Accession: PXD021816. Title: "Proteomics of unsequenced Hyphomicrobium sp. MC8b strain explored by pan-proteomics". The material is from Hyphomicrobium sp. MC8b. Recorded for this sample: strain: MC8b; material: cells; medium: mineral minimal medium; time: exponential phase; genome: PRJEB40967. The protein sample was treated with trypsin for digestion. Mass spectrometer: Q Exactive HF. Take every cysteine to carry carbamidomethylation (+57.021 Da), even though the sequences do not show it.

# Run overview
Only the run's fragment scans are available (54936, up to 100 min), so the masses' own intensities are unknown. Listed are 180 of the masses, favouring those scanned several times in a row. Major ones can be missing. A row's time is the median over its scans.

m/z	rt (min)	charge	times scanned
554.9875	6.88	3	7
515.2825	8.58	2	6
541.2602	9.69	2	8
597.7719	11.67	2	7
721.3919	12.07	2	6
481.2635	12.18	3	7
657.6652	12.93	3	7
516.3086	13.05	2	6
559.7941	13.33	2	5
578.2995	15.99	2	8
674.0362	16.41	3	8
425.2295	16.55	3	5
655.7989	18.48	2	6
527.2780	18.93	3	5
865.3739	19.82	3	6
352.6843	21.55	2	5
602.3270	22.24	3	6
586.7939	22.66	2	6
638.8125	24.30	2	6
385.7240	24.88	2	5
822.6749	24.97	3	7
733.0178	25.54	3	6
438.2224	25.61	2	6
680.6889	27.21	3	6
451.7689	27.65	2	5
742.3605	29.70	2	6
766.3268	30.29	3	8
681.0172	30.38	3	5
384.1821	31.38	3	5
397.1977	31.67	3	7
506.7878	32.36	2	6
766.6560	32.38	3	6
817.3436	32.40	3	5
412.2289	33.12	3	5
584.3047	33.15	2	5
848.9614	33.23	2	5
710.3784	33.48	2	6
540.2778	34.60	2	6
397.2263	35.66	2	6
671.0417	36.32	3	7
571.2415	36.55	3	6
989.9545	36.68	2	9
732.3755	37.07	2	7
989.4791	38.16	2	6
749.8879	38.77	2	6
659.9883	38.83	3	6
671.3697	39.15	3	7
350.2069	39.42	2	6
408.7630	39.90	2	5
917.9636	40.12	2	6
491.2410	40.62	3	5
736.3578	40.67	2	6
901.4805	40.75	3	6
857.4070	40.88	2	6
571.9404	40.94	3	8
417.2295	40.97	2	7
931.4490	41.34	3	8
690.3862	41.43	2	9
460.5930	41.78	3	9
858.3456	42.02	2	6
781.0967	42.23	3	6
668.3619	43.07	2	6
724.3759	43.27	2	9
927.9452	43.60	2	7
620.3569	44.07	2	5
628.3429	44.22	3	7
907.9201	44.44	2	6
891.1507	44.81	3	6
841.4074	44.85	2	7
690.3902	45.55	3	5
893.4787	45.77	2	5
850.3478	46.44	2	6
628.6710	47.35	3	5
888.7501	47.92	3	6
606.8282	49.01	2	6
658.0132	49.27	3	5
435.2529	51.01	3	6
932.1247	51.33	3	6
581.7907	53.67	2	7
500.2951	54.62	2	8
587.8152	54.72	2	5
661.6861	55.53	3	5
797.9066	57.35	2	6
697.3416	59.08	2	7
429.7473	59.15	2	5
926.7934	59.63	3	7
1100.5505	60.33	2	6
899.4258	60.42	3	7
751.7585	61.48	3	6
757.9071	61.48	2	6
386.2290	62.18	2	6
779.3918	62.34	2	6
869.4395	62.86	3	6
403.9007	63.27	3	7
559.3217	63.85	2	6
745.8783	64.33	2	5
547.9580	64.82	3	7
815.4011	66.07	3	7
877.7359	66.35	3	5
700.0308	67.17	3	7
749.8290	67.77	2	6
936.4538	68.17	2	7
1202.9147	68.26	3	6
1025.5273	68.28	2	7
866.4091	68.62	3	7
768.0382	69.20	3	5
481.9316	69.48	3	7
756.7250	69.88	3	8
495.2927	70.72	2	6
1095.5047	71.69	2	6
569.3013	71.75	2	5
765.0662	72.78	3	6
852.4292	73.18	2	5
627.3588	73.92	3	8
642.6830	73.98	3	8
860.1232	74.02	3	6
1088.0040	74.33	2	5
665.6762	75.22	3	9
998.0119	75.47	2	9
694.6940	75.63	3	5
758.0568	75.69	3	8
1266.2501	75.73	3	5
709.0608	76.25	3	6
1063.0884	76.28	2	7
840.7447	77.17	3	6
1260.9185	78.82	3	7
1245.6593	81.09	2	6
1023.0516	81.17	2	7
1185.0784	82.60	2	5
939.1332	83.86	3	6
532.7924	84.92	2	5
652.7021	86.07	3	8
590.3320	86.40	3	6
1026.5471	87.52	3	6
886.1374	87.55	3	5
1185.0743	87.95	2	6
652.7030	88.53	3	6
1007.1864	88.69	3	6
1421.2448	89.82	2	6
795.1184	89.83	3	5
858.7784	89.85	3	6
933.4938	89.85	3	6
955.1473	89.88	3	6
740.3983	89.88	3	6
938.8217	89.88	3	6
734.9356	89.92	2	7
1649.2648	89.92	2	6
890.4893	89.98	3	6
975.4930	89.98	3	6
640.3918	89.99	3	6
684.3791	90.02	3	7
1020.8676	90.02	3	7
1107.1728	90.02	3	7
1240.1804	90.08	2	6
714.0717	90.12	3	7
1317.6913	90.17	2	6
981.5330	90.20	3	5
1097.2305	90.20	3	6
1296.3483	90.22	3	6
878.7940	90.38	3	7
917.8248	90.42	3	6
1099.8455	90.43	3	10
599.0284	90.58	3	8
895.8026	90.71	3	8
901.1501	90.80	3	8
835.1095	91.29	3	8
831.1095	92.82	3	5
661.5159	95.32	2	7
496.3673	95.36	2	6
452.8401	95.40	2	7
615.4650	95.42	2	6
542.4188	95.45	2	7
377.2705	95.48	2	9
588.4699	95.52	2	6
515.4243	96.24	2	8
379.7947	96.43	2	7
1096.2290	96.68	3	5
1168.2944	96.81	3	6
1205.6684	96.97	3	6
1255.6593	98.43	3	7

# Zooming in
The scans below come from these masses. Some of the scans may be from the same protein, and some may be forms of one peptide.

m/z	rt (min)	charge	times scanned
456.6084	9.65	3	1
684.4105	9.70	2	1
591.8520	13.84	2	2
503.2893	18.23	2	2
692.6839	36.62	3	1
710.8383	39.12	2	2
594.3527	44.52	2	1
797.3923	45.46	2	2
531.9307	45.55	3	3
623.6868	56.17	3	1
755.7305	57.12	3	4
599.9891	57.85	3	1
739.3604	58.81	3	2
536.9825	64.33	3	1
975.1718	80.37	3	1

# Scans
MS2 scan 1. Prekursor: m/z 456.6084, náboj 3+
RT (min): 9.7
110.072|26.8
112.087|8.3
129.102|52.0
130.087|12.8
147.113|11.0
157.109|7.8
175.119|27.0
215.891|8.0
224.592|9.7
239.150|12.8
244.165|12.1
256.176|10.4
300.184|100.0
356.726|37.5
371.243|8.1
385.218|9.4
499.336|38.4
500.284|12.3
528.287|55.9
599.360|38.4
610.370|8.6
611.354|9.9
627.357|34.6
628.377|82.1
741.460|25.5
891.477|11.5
Fragment ions:
* 147.11 = y1 +K
* 244.17 = y2 +P
* 499.34 = y4 +VR
* 628.38 = y5 +E
* 741.46 = y6 +I
* 528.29 = b5
* 627.36 = b6 +V
* 611.35 = b11²⁺
* 129.10 = y1-H2O
* 130.09 = y1-NH3
* 610.37 = y5-H2O
* 599.36 = a6
* 256.18 = internal VR
* 385.22 = internal EVR
* 112.09 = immonium R-NH3
Best match: GKRGEVIEVRPK
Assignment confidence: 99%
From: Large ribosomal subunit protein uL24 (rplX, N0B5A9, Hyphomicrobium denitrificans)

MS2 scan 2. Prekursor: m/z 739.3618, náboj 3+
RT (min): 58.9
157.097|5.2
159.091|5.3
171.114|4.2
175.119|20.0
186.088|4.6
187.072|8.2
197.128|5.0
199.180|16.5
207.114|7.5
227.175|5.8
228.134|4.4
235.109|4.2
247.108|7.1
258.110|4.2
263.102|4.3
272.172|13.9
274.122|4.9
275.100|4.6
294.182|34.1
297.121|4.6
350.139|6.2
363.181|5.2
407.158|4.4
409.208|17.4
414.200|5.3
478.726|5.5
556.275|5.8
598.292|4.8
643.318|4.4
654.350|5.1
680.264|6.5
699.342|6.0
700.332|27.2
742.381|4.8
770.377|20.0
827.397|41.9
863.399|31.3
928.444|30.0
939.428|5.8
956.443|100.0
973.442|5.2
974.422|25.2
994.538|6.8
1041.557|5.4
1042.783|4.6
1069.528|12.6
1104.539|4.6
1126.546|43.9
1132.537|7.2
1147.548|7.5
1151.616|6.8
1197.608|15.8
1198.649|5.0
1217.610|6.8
Fragment ions: no assignments
Best match: unknown

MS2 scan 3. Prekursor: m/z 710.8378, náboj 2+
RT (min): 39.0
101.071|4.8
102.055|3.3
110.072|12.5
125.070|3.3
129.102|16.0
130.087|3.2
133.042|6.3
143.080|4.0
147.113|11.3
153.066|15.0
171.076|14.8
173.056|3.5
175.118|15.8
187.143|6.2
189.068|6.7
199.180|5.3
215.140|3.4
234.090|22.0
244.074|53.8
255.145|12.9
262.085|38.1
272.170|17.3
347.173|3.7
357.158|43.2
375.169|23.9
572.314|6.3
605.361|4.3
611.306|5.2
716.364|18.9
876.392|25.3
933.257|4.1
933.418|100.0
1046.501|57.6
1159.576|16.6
Fragment ions:
* 175.12 = y1 +R
* 272.17 = y2 +P
* 572.31 = y6
* 716.36 = y8 +GS
* 876.39 = y9 +C
* 933.42 = y10 +G
* 1046.50 = y11 +L
* 1159.58 = y12 +I
* 262.09 = b2 +CT
* 375.17 = b3 +I
* 255.15 = y2-NH3
* 244.07 = b2-H2O
* 357.16 = b3-H2O
* 133.04 = a1
* 234.09 = a2
* 347.17 = a3
* 187.14 = internal TI-CO
* 215.14 = internal TI
Best match: CTILGCGSSGGVPR
Assignment confidence: 99%
From: Phosphoribosyl 1,2-cyclic phosphate phosphodiesterase (SAMN04488557_3976, A0A1I7NWG8, Hyphomicrobium facile)

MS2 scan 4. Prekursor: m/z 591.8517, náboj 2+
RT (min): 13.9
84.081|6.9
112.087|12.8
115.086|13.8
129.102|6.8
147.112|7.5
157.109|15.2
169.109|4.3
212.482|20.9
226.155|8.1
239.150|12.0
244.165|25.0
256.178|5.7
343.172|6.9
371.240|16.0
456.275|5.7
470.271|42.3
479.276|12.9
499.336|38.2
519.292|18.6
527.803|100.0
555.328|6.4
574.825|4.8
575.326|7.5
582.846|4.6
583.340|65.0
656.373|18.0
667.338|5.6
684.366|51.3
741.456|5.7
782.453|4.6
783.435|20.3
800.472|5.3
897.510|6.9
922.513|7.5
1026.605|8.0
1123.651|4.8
Relative to scan 1, this peptide measures about 185.11 Da lighter. Recurring here: scan 1's y1, y2, y4 and y6. Moved by the same mass: that scan's b5 to 343.17 (b3 here).
Fragment ions:
* 147.11 = y1 +K
* 244.17 = y2 +P
* 499.34 = y4 +VR
* 741.46 = y6 +IE
* 1026.61 = y9 +GEV
* 343.17 = b3 +RGE
* 555.33 = b5 +VI
* 684.37 = b6 +E
* 783.44 = b7 +V
* 470.27 = b8²⁺ +R
* 129.10 = y1-H2O
* 226.16 = y2-H2O
* 667.34 = b6-NH3
* 922.51 = b8-NH3
* 656.37 = a6
* 582.85 = precursor-H2O²⁺
* 583.34 = precursor-NH3²⁺
* 256.18 = internal VR
* 84.08 = immonium K-NH3
* 112.09 = immonium R-NH3
Best match: RGEVIEVRPK
Assignment confidence: 99%
From: Large ribosomal subunit protein uL24 (rplX, N0B5A9, Hyphomicrobium denitrificans)

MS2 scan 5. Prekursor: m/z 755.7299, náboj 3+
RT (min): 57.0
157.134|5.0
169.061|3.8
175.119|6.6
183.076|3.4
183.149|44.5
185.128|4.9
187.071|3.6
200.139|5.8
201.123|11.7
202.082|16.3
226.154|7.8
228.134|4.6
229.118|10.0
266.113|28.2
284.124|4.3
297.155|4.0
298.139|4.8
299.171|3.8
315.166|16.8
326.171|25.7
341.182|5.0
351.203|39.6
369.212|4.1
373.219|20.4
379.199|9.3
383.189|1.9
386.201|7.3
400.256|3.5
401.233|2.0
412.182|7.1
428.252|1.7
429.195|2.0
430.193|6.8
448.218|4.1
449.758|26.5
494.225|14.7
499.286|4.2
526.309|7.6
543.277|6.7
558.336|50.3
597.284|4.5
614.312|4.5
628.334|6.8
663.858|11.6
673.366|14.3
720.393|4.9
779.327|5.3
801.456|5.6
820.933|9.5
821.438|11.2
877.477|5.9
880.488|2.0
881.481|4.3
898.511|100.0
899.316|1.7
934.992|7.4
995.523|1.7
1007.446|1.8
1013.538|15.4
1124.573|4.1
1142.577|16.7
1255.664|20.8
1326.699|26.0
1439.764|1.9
Fragment ions:
* 175.12 = y1 +R
* 558.34 = y5
* 673.37 = y6 +D
* 801.46 = y7 +K
* 401.23 = y7²⁺
* 898.51 = y8 +P
* 449.76 = y8²⁺
* 1013.54 = y9 +D
* 1142.58 = y10 +E
* 1255.66 = y11 +I
* 628.33 = y11²⁺
* 1326.70 = y12 +A
* 663.86 = y12²⁺
* 720.39 = y13²⁺ +L
* 820.93 = y15²⁺ +SN
* 877.48 = y16²⁺ +L
* 934.99 = y17²⁺ +D
* 187.07 = b2 +EG
* 284.12 = b3 +P
* 881.48 = y8-NH3
* 995.52 = y9-H2O
* 1124.57 = y10-H2O
* 169.06 = b2-H2O
* 266.11 = b3-H2O
* 379.20 = b4-H2O
* 494.23 = b5-H2O
* 157.13 = internal LA-CO
* 185.13 = internal LA
* 200.14 = internal GK[Methyl]
* 201.12 = internal LS
* 202.08 = internal SN
* 226.15 = internal PK
* 228.13 = internal NL
* 229.12 = internal ID
* 297.16 = internal LSN-H2O
* 299.17 = internal NLA
* 315.17 = internal LSN
* 326.17 = internal PID
* 341.18 = internal DPK
* 383.19 = internal GPID
* 386.20 = internal SNLA
* 428.25 = internal LSNL
* 429.20 = internal AIED
* 430.19 = internal DLSN
* 821.44 = y15²⁺ 13C
Best match: EGPIDLSNLAIEDPKDGK[Methyl]PSR
Assignment confidence: 35%
Next best: EGPIDLSNLAIEDPKDGKPSR[Methyl] (20%); EGPIDLSNLAIEDPKD[Methyl]GKPSR (15%)
From: a variant or close relative of Large ribosomal subunit protein uL24 (rplX, N0B5A9, Hyphomicrobium denitrificans), if the peptide is right

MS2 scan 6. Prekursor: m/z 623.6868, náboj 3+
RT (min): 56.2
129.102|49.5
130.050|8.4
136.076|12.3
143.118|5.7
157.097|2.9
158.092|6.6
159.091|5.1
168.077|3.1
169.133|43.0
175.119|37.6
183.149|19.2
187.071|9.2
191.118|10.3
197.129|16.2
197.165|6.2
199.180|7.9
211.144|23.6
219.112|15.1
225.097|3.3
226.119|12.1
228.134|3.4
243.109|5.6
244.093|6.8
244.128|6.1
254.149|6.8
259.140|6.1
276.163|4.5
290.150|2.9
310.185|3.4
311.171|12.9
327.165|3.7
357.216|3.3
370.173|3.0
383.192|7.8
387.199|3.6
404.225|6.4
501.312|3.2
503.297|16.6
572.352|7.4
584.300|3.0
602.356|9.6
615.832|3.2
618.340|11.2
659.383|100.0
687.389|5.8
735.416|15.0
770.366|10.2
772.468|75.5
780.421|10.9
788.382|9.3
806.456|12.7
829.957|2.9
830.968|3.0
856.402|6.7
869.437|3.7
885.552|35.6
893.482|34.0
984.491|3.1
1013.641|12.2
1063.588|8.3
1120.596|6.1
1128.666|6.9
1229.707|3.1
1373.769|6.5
Fragment ions: no assignments
Best match: none found

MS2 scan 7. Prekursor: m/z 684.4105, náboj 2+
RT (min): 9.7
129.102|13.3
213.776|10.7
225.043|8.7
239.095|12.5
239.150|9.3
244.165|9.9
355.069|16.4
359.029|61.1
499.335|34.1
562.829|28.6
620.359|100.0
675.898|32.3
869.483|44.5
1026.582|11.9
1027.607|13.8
Against scan 4, the neutral mass is about 185.12 Da heavier. Shared peaks include that scan's y2, y4 and y9. Shifted by that mass, divided by the ion's charge: scan 4's b6 to 869.48 (b8 here), b8²⁺ to 562.83 (b10²⁺ here).
Fragment ions:
* 244.17 = y2 +PK
* 499.34 = y4 +VR
* 1026.58 = y9
* 869.48 = b8
* 562.83 = b10²⁺ +VR
* 129.10 = y1-H2O
* 675.90 = precursor-NH3²⁺
Best match: GKRGEVIEVRPK
Assignment confidence: 90%
From: Large ribosomal subunit protein uL24 (rplX, N0B5A9, Hyphomicrobium denitrificans)

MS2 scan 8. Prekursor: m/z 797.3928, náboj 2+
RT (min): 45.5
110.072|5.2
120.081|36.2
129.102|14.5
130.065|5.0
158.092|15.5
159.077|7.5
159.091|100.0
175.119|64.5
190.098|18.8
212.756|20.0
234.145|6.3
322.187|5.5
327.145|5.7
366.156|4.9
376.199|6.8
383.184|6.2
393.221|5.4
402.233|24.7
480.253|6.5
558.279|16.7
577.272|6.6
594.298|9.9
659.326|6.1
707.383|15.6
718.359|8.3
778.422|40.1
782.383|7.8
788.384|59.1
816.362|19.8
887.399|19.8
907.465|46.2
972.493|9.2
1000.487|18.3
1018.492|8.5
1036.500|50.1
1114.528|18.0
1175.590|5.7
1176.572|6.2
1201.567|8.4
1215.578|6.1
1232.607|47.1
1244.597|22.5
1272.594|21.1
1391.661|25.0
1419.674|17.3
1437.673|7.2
Fragment ions:
* 175.12 = y1 +R
* 322.19 = y2 +F
* 393.22 = y3 +A
* 480.25 = y4 +S
* 594.30 = y5 +N
* 707.38 = y6 +L
* 778.42 = y7 +A
* 907.47 = y8 +Q[Deamidated]
* 1036.50 = y9 +E
* 718.36 = y12²⁺ +WGR
* 159.08 = b2 +AS
* 558.28 = b5 +WGR
* 816.36 = b7 +EQ[Deamidated]
* 887.40 = b8 +A
* 1000.49 = b9 +L
* 1114.53 = b10 +N
* 1201.57 = b11 +S
* 1272.59 = b12 +A
* 1419.67 = b13 +F
* 158.09 = y1-NH3
* 376.20 = y3-NH3
* 577.27 = y5-NH3
* 1018.49 = y9-H2O
* 1175.59 = y10-NH3
* 1232.61 = y11-NH3
* 327.15 = b3-H2O
* 972.49 = a9
* 1244.60 = a12
* 1391.66 = a13
* 788.38 = precursor-H2O²⁺
* 120.08 = immonium F
* 159.09 = immonium W
Best match: ASWGREQ[Deamidated]ALNSAFR
Assignment confidence: 99%

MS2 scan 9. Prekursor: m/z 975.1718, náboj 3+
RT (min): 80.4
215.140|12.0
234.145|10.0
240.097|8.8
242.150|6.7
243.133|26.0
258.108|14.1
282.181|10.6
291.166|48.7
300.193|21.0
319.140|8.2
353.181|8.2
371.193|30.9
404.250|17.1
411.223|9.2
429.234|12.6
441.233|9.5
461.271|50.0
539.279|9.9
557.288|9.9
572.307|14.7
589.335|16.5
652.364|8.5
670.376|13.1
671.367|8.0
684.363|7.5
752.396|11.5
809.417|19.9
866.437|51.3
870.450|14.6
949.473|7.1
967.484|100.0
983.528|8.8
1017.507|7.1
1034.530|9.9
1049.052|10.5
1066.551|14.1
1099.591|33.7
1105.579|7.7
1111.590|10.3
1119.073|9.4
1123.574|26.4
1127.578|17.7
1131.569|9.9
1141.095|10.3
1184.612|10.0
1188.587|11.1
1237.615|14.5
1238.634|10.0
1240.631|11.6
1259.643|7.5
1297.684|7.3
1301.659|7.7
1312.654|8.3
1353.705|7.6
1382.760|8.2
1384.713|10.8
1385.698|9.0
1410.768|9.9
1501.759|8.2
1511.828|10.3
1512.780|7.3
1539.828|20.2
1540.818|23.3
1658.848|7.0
Fragment ions:
* 234.15 = y2 +SK
* 291.17 = y3 +G
* 404.25 = y4 +I
* 461.27 = y5 +G
* 589.34 = y6 +Q
* 752.40 = y7 +Y
* 809.42 = y8 +G
* 866.44 = y9 +G
* 967.48 = y10 +T
* 1066.55 = y11 +V
* 1123.57 = y12 +G
* 1237.62 = y13 +N
* 1034.53 = y20²⁺
* 1127.58 = y21²⁺ +W
* 1312.65 = y24²⁺ +EQL
* 300.19 = b3 +SVI
* 429.23 = b4 +E
* 557.29 = b5 +Q
* 670.38 = b6 +L
* 1099.59 = b9 +WSR
* 1297.68 = b11 +PT
* 1410.77 = b12 +L
* 1539.83 = b13 +E
* 572.31 = y6-NH3
* 949.47 = y10-H2O
* 282.18 = b3-H2O
* 411.22 = b4-H2O
* 539.28 = b5-H2O
* 652.36 = b6-H2O
* 1049.05 = b19-H2O²⁺
* 1511.83 = a13
* 215.14 = internal TL
* 240.10 = internal EQ-H2O
* 242.15 = internal QL
* 243.13 = internal IE
* 258.11 = internal EQ
* 319.14 = internal FNG
* 353.18 = internal IEQ-H2O
* 371.19 = internal IEQ
* 441.23 = internal PTLE
Best match: SVIEQLWSRPTLEFNGVTGGYQGIGSK
Assignment confidence: 99%

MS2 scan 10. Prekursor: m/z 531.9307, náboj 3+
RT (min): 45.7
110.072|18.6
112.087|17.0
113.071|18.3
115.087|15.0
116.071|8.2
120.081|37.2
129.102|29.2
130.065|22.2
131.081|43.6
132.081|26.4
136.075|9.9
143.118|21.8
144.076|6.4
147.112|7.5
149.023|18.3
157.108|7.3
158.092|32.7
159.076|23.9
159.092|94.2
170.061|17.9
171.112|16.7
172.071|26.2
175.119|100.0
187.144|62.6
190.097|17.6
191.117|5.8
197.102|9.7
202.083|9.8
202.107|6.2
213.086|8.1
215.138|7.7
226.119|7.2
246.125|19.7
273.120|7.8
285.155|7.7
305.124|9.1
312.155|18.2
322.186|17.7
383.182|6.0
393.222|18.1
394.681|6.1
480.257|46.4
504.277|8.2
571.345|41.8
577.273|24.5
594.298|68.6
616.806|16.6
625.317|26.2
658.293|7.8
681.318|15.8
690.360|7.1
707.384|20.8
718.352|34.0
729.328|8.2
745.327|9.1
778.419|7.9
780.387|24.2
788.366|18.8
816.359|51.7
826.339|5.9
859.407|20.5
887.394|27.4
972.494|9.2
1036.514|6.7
Same neutral mass as scan 8, in a different charge state and at about the same time. The peaks in common include scan 8's y2, y3, y4, y5, y6, y7, y9 and y12²⁺.
Fragment ions:
* 175.12 = y1 +R
* 322.19 = y2 +F
* 393.22 = y3 +A
* 480.26 = y4 +S
* 594.30 = y5 +N
* 707.38 = y6 +L
* 778.42 = y7 +A
* 1036.51 = y9 +EQ[Deamidated]
* 625.32 = y11²⁺ +GR
* 718.35 = y12²⁺ +W
* 159.08 = b2 +AS
* 816.36 = b7
* 887.39 = b8 +A
* 157.11 = y1-H2O
* 158.09 = y1-NH3
* 577.27 = y5-NH3
* 690.36 = y6-NH3
* 616.81 = y11-NH3²⁺
* 131.08 = a2
* 788.37 = a7
* 859.41 = a8
* 202.08 = internal NS
* 273.12 = internal NSA
* 112.09 = immonium R-NH3
* 120.08 = immonium F
* 159.09 = immonium W
Best match: ASWGREQ[Deamidated]ALNSAFR
Assignment confidence: 95%

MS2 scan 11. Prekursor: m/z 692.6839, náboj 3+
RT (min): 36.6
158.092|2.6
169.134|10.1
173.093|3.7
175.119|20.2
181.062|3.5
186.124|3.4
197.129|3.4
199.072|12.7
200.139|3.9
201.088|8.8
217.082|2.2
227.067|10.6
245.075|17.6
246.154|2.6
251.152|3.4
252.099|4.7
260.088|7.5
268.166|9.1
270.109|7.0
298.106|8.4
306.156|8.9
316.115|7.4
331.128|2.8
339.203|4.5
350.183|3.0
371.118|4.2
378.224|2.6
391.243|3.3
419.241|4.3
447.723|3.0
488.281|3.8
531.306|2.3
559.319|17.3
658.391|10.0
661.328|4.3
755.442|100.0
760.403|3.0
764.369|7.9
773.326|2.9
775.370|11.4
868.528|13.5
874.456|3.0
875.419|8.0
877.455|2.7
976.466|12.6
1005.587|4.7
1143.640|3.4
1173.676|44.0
Fragment ions: no assignments
Best match: unidentified

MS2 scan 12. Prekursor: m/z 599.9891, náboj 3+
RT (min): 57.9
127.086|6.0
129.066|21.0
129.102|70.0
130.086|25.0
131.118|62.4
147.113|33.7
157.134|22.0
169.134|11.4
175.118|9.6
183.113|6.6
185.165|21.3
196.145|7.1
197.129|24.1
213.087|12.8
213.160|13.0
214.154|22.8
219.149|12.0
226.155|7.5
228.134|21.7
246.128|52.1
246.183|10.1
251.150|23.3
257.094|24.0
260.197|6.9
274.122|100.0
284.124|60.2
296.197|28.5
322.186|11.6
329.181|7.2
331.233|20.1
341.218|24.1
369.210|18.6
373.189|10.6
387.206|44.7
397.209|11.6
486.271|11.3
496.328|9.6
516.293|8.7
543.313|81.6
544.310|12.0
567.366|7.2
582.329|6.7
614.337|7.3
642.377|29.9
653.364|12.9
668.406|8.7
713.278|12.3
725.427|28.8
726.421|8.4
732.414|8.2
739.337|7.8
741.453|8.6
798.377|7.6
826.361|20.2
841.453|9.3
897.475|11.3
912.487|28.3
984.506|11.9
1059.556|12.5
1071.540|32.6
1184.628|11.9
Fragment ions:
* 147.11 = y1 +K
* 246.18 = y2 +V
* 496.33 = y4 +HL
* 567.37 = y5 +A
* 668.41 = y6 +T
* 725.43 = y7 +G
* 897.48 = y9 +GD
* 984.51 = y10 +S
* 1071.54 = y11 +S
* 1184.63 = y12 +L
* 274.12 = b2 +LC
* 387.21 = b3 +L
* 486.27 = b4 +V
* 614.34 = b5 +Q
* 129.10 = y1-H2O
* 130.09 = y1-NH3
* 246.13 = a2
* 322.19 = internal AHL
* 329.18 = internal QLS
* 341.22 = internal LVQ
* 373.19 = internal CLV
Best match: LCLVQLSSGDGTAHLVK
Assignment confidence: 99%
From: Ribonuclease D (SAMN04488557_0278, A0A1I7MUC3, Hyphomicrobium facile)

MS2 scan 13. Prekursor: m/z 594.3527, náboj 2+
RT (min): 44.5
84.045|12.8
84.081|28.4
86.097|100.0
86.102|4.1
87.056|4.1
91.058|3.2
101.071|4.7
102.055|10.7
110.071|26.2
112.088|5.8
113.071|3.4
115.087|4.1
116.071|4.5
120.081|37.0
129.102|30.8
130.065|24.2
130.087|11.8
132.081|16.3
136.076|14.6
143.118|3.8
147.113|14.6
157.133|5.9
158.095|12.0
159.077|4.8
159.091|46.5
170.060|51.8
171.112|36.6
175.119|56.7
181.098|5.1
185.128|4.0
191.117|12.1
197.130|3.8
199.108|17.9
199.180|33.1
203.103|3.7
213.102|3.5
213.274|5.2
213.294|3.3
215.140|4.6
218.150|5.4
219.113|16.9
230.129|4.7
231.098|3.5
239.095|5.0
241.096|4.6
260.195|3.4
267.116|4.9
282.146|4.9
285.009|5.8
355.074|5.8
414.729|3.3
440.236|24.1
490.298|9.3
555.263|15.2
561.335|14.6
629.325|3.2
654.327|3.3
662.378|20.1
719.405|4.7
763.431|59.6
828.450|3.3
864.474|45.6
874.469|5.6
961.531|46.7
Fragment ions:
* 175.12 = y1 +R
* 490.30 = y4 +TTL
* 561.34 = y5 +A
* 662.38 = y6 +T
* 763.43 = y7 +T
* 864.47 = y8 +T
* 961.53 = y9 +P
* 158.10 = y1-NH3
* 199.18 = a2
* 86.10 = immonium L/I
* 112.09 = immonium R-NH3
Best match: LLPTTTATTLR
Assignment confidence: 98%
From: YCII-related domain-containing protein (HYPDE_28038, N0B4Y2, Hyphomicrobium denitrificans)

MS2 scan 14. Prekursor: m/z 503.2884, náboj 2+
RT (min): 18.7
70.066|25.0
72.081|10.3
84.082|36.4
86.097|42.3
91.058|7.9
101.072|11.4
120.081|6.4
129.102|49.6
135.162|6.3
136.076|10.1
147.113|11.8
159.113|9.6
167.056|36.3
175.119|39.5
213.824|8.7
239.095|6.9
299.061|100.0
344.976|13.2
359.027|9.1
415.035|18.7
Fragment ions: no assignments
Best match: none found

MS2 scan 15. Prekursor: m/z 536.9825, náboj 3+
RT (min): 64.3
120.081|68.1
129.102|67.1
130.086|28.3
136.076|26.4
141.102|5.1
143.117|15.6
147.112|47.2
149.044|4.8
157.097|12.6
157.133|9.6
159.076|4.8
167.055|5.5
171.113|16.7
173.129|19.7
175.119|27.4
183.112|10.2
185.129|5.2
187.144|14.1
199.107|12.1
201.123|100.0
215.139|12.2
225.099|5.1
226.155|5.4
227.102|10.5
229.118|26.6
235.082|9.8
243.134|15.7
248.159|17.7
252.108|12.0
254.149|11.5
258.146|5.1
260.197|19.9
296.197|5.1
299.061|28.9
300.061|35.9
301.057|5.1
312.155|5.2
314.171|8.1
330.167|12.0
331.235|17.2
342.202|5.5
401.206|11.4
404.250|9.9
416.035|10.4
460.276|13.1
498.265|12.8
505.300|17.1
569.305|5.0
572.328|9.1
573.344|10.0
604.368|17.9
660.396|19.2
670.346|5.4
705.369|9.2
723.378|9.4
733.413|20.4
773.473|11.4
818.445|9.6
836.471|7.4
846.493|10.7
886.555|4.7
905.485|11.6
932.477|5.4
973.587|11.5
Fragment ions:
* 147.11 = y1 +K
* 260.20 = y2 +L
* 331.24 = y3 +A
* 460.28 = y4 +E
* 660.40 = y6 +SI
* 773.47 = y7 +L
* 886.56 = y8 +L
* 973.59 = y9 +S
* 171.11 = b2 +LG
* 723.38 = b7
* 836.47 = b8 +L
* 129.10 = y1-H2O
* 130.09 = y1-NH3
* 254.15 = b3-H2O
* 705.37 = b7-H2O
* 818.45 = b8-H2O
* 143.12 = a2
* 312.16 = internal SIE-H2O
* 314.17 = internal IEA
* 330.17 = internal SIE
* 401.21 = internal SIEA
Best match: LGTINHSLLSIEALK
Assignment confidence: 99%
From: ATP-dependent dethiobiotin synthetase BioD (bioD, A0A1I7NS32, Hyphomicrobium facile)
Further peaks fit a co-eluting peptide: DLLEVTGVTK, charge 2, m/z 537.81; its peaks: b2 229.12, y2 248.16, b3 342.20, y4 404.25, y5 505.30, y6 604.37, y7 733.41, y8 846.49

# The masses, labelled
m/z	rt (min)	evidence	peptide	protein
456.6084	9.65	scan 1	GKRGEVIEVRPK	rplX
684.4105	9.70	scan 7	GKRGEVIEVRPK	rplX
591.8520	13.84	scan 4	RGEVIEVRPK	rplX
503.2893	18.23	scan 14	unknown	-
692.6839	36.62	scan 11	unknown	-
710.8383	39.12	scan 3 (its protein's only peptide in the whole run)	CTILGCGSSGGVPR	Phosphoribosyl 1,2-cyclic phosphate phosphodiesterase (A0A1I7NWG8) (rests on one peptide)
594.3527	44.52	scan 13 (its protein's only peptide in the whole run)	LLPTTTATTLR	YCII-related domain-containing protein (N0B4Y2) (rests on one peptide)
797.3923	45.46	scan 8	ASWGREQ[Deamidated]ALNSAFR	-
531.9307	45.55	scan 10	ASWGREQ[Deamidated]ALNSAFR	-
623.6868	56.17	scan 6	unknown	-
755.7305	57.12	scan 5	EGPIDLSNLAIEDPKDGK[Methyl]PSR (only a guess)	a variant or close relative of rplX, if the peptide is right
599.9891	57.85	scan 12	LCLVQLSSGDGTAHLVK	Ribonuclease D (A0A1I7MUC3)
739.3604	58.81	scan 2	unknown	-
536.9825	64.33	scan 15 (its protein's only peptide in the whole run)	LGTINHSLLSIEALK	bioD (rests on one peptide)
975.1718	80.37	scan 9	SVIEQLWSRPTLEFNGVTGGYQGIGSK	-

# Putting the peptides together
- Scans 1, 4 and 7: 2 peptides of Large ribosomal subunit protein uL24 (rplX, N0B5A9, Hyphomicrobium denitrificans). These scans cover residues 21-32 of its 108 residues. Scan 5 may belong here too.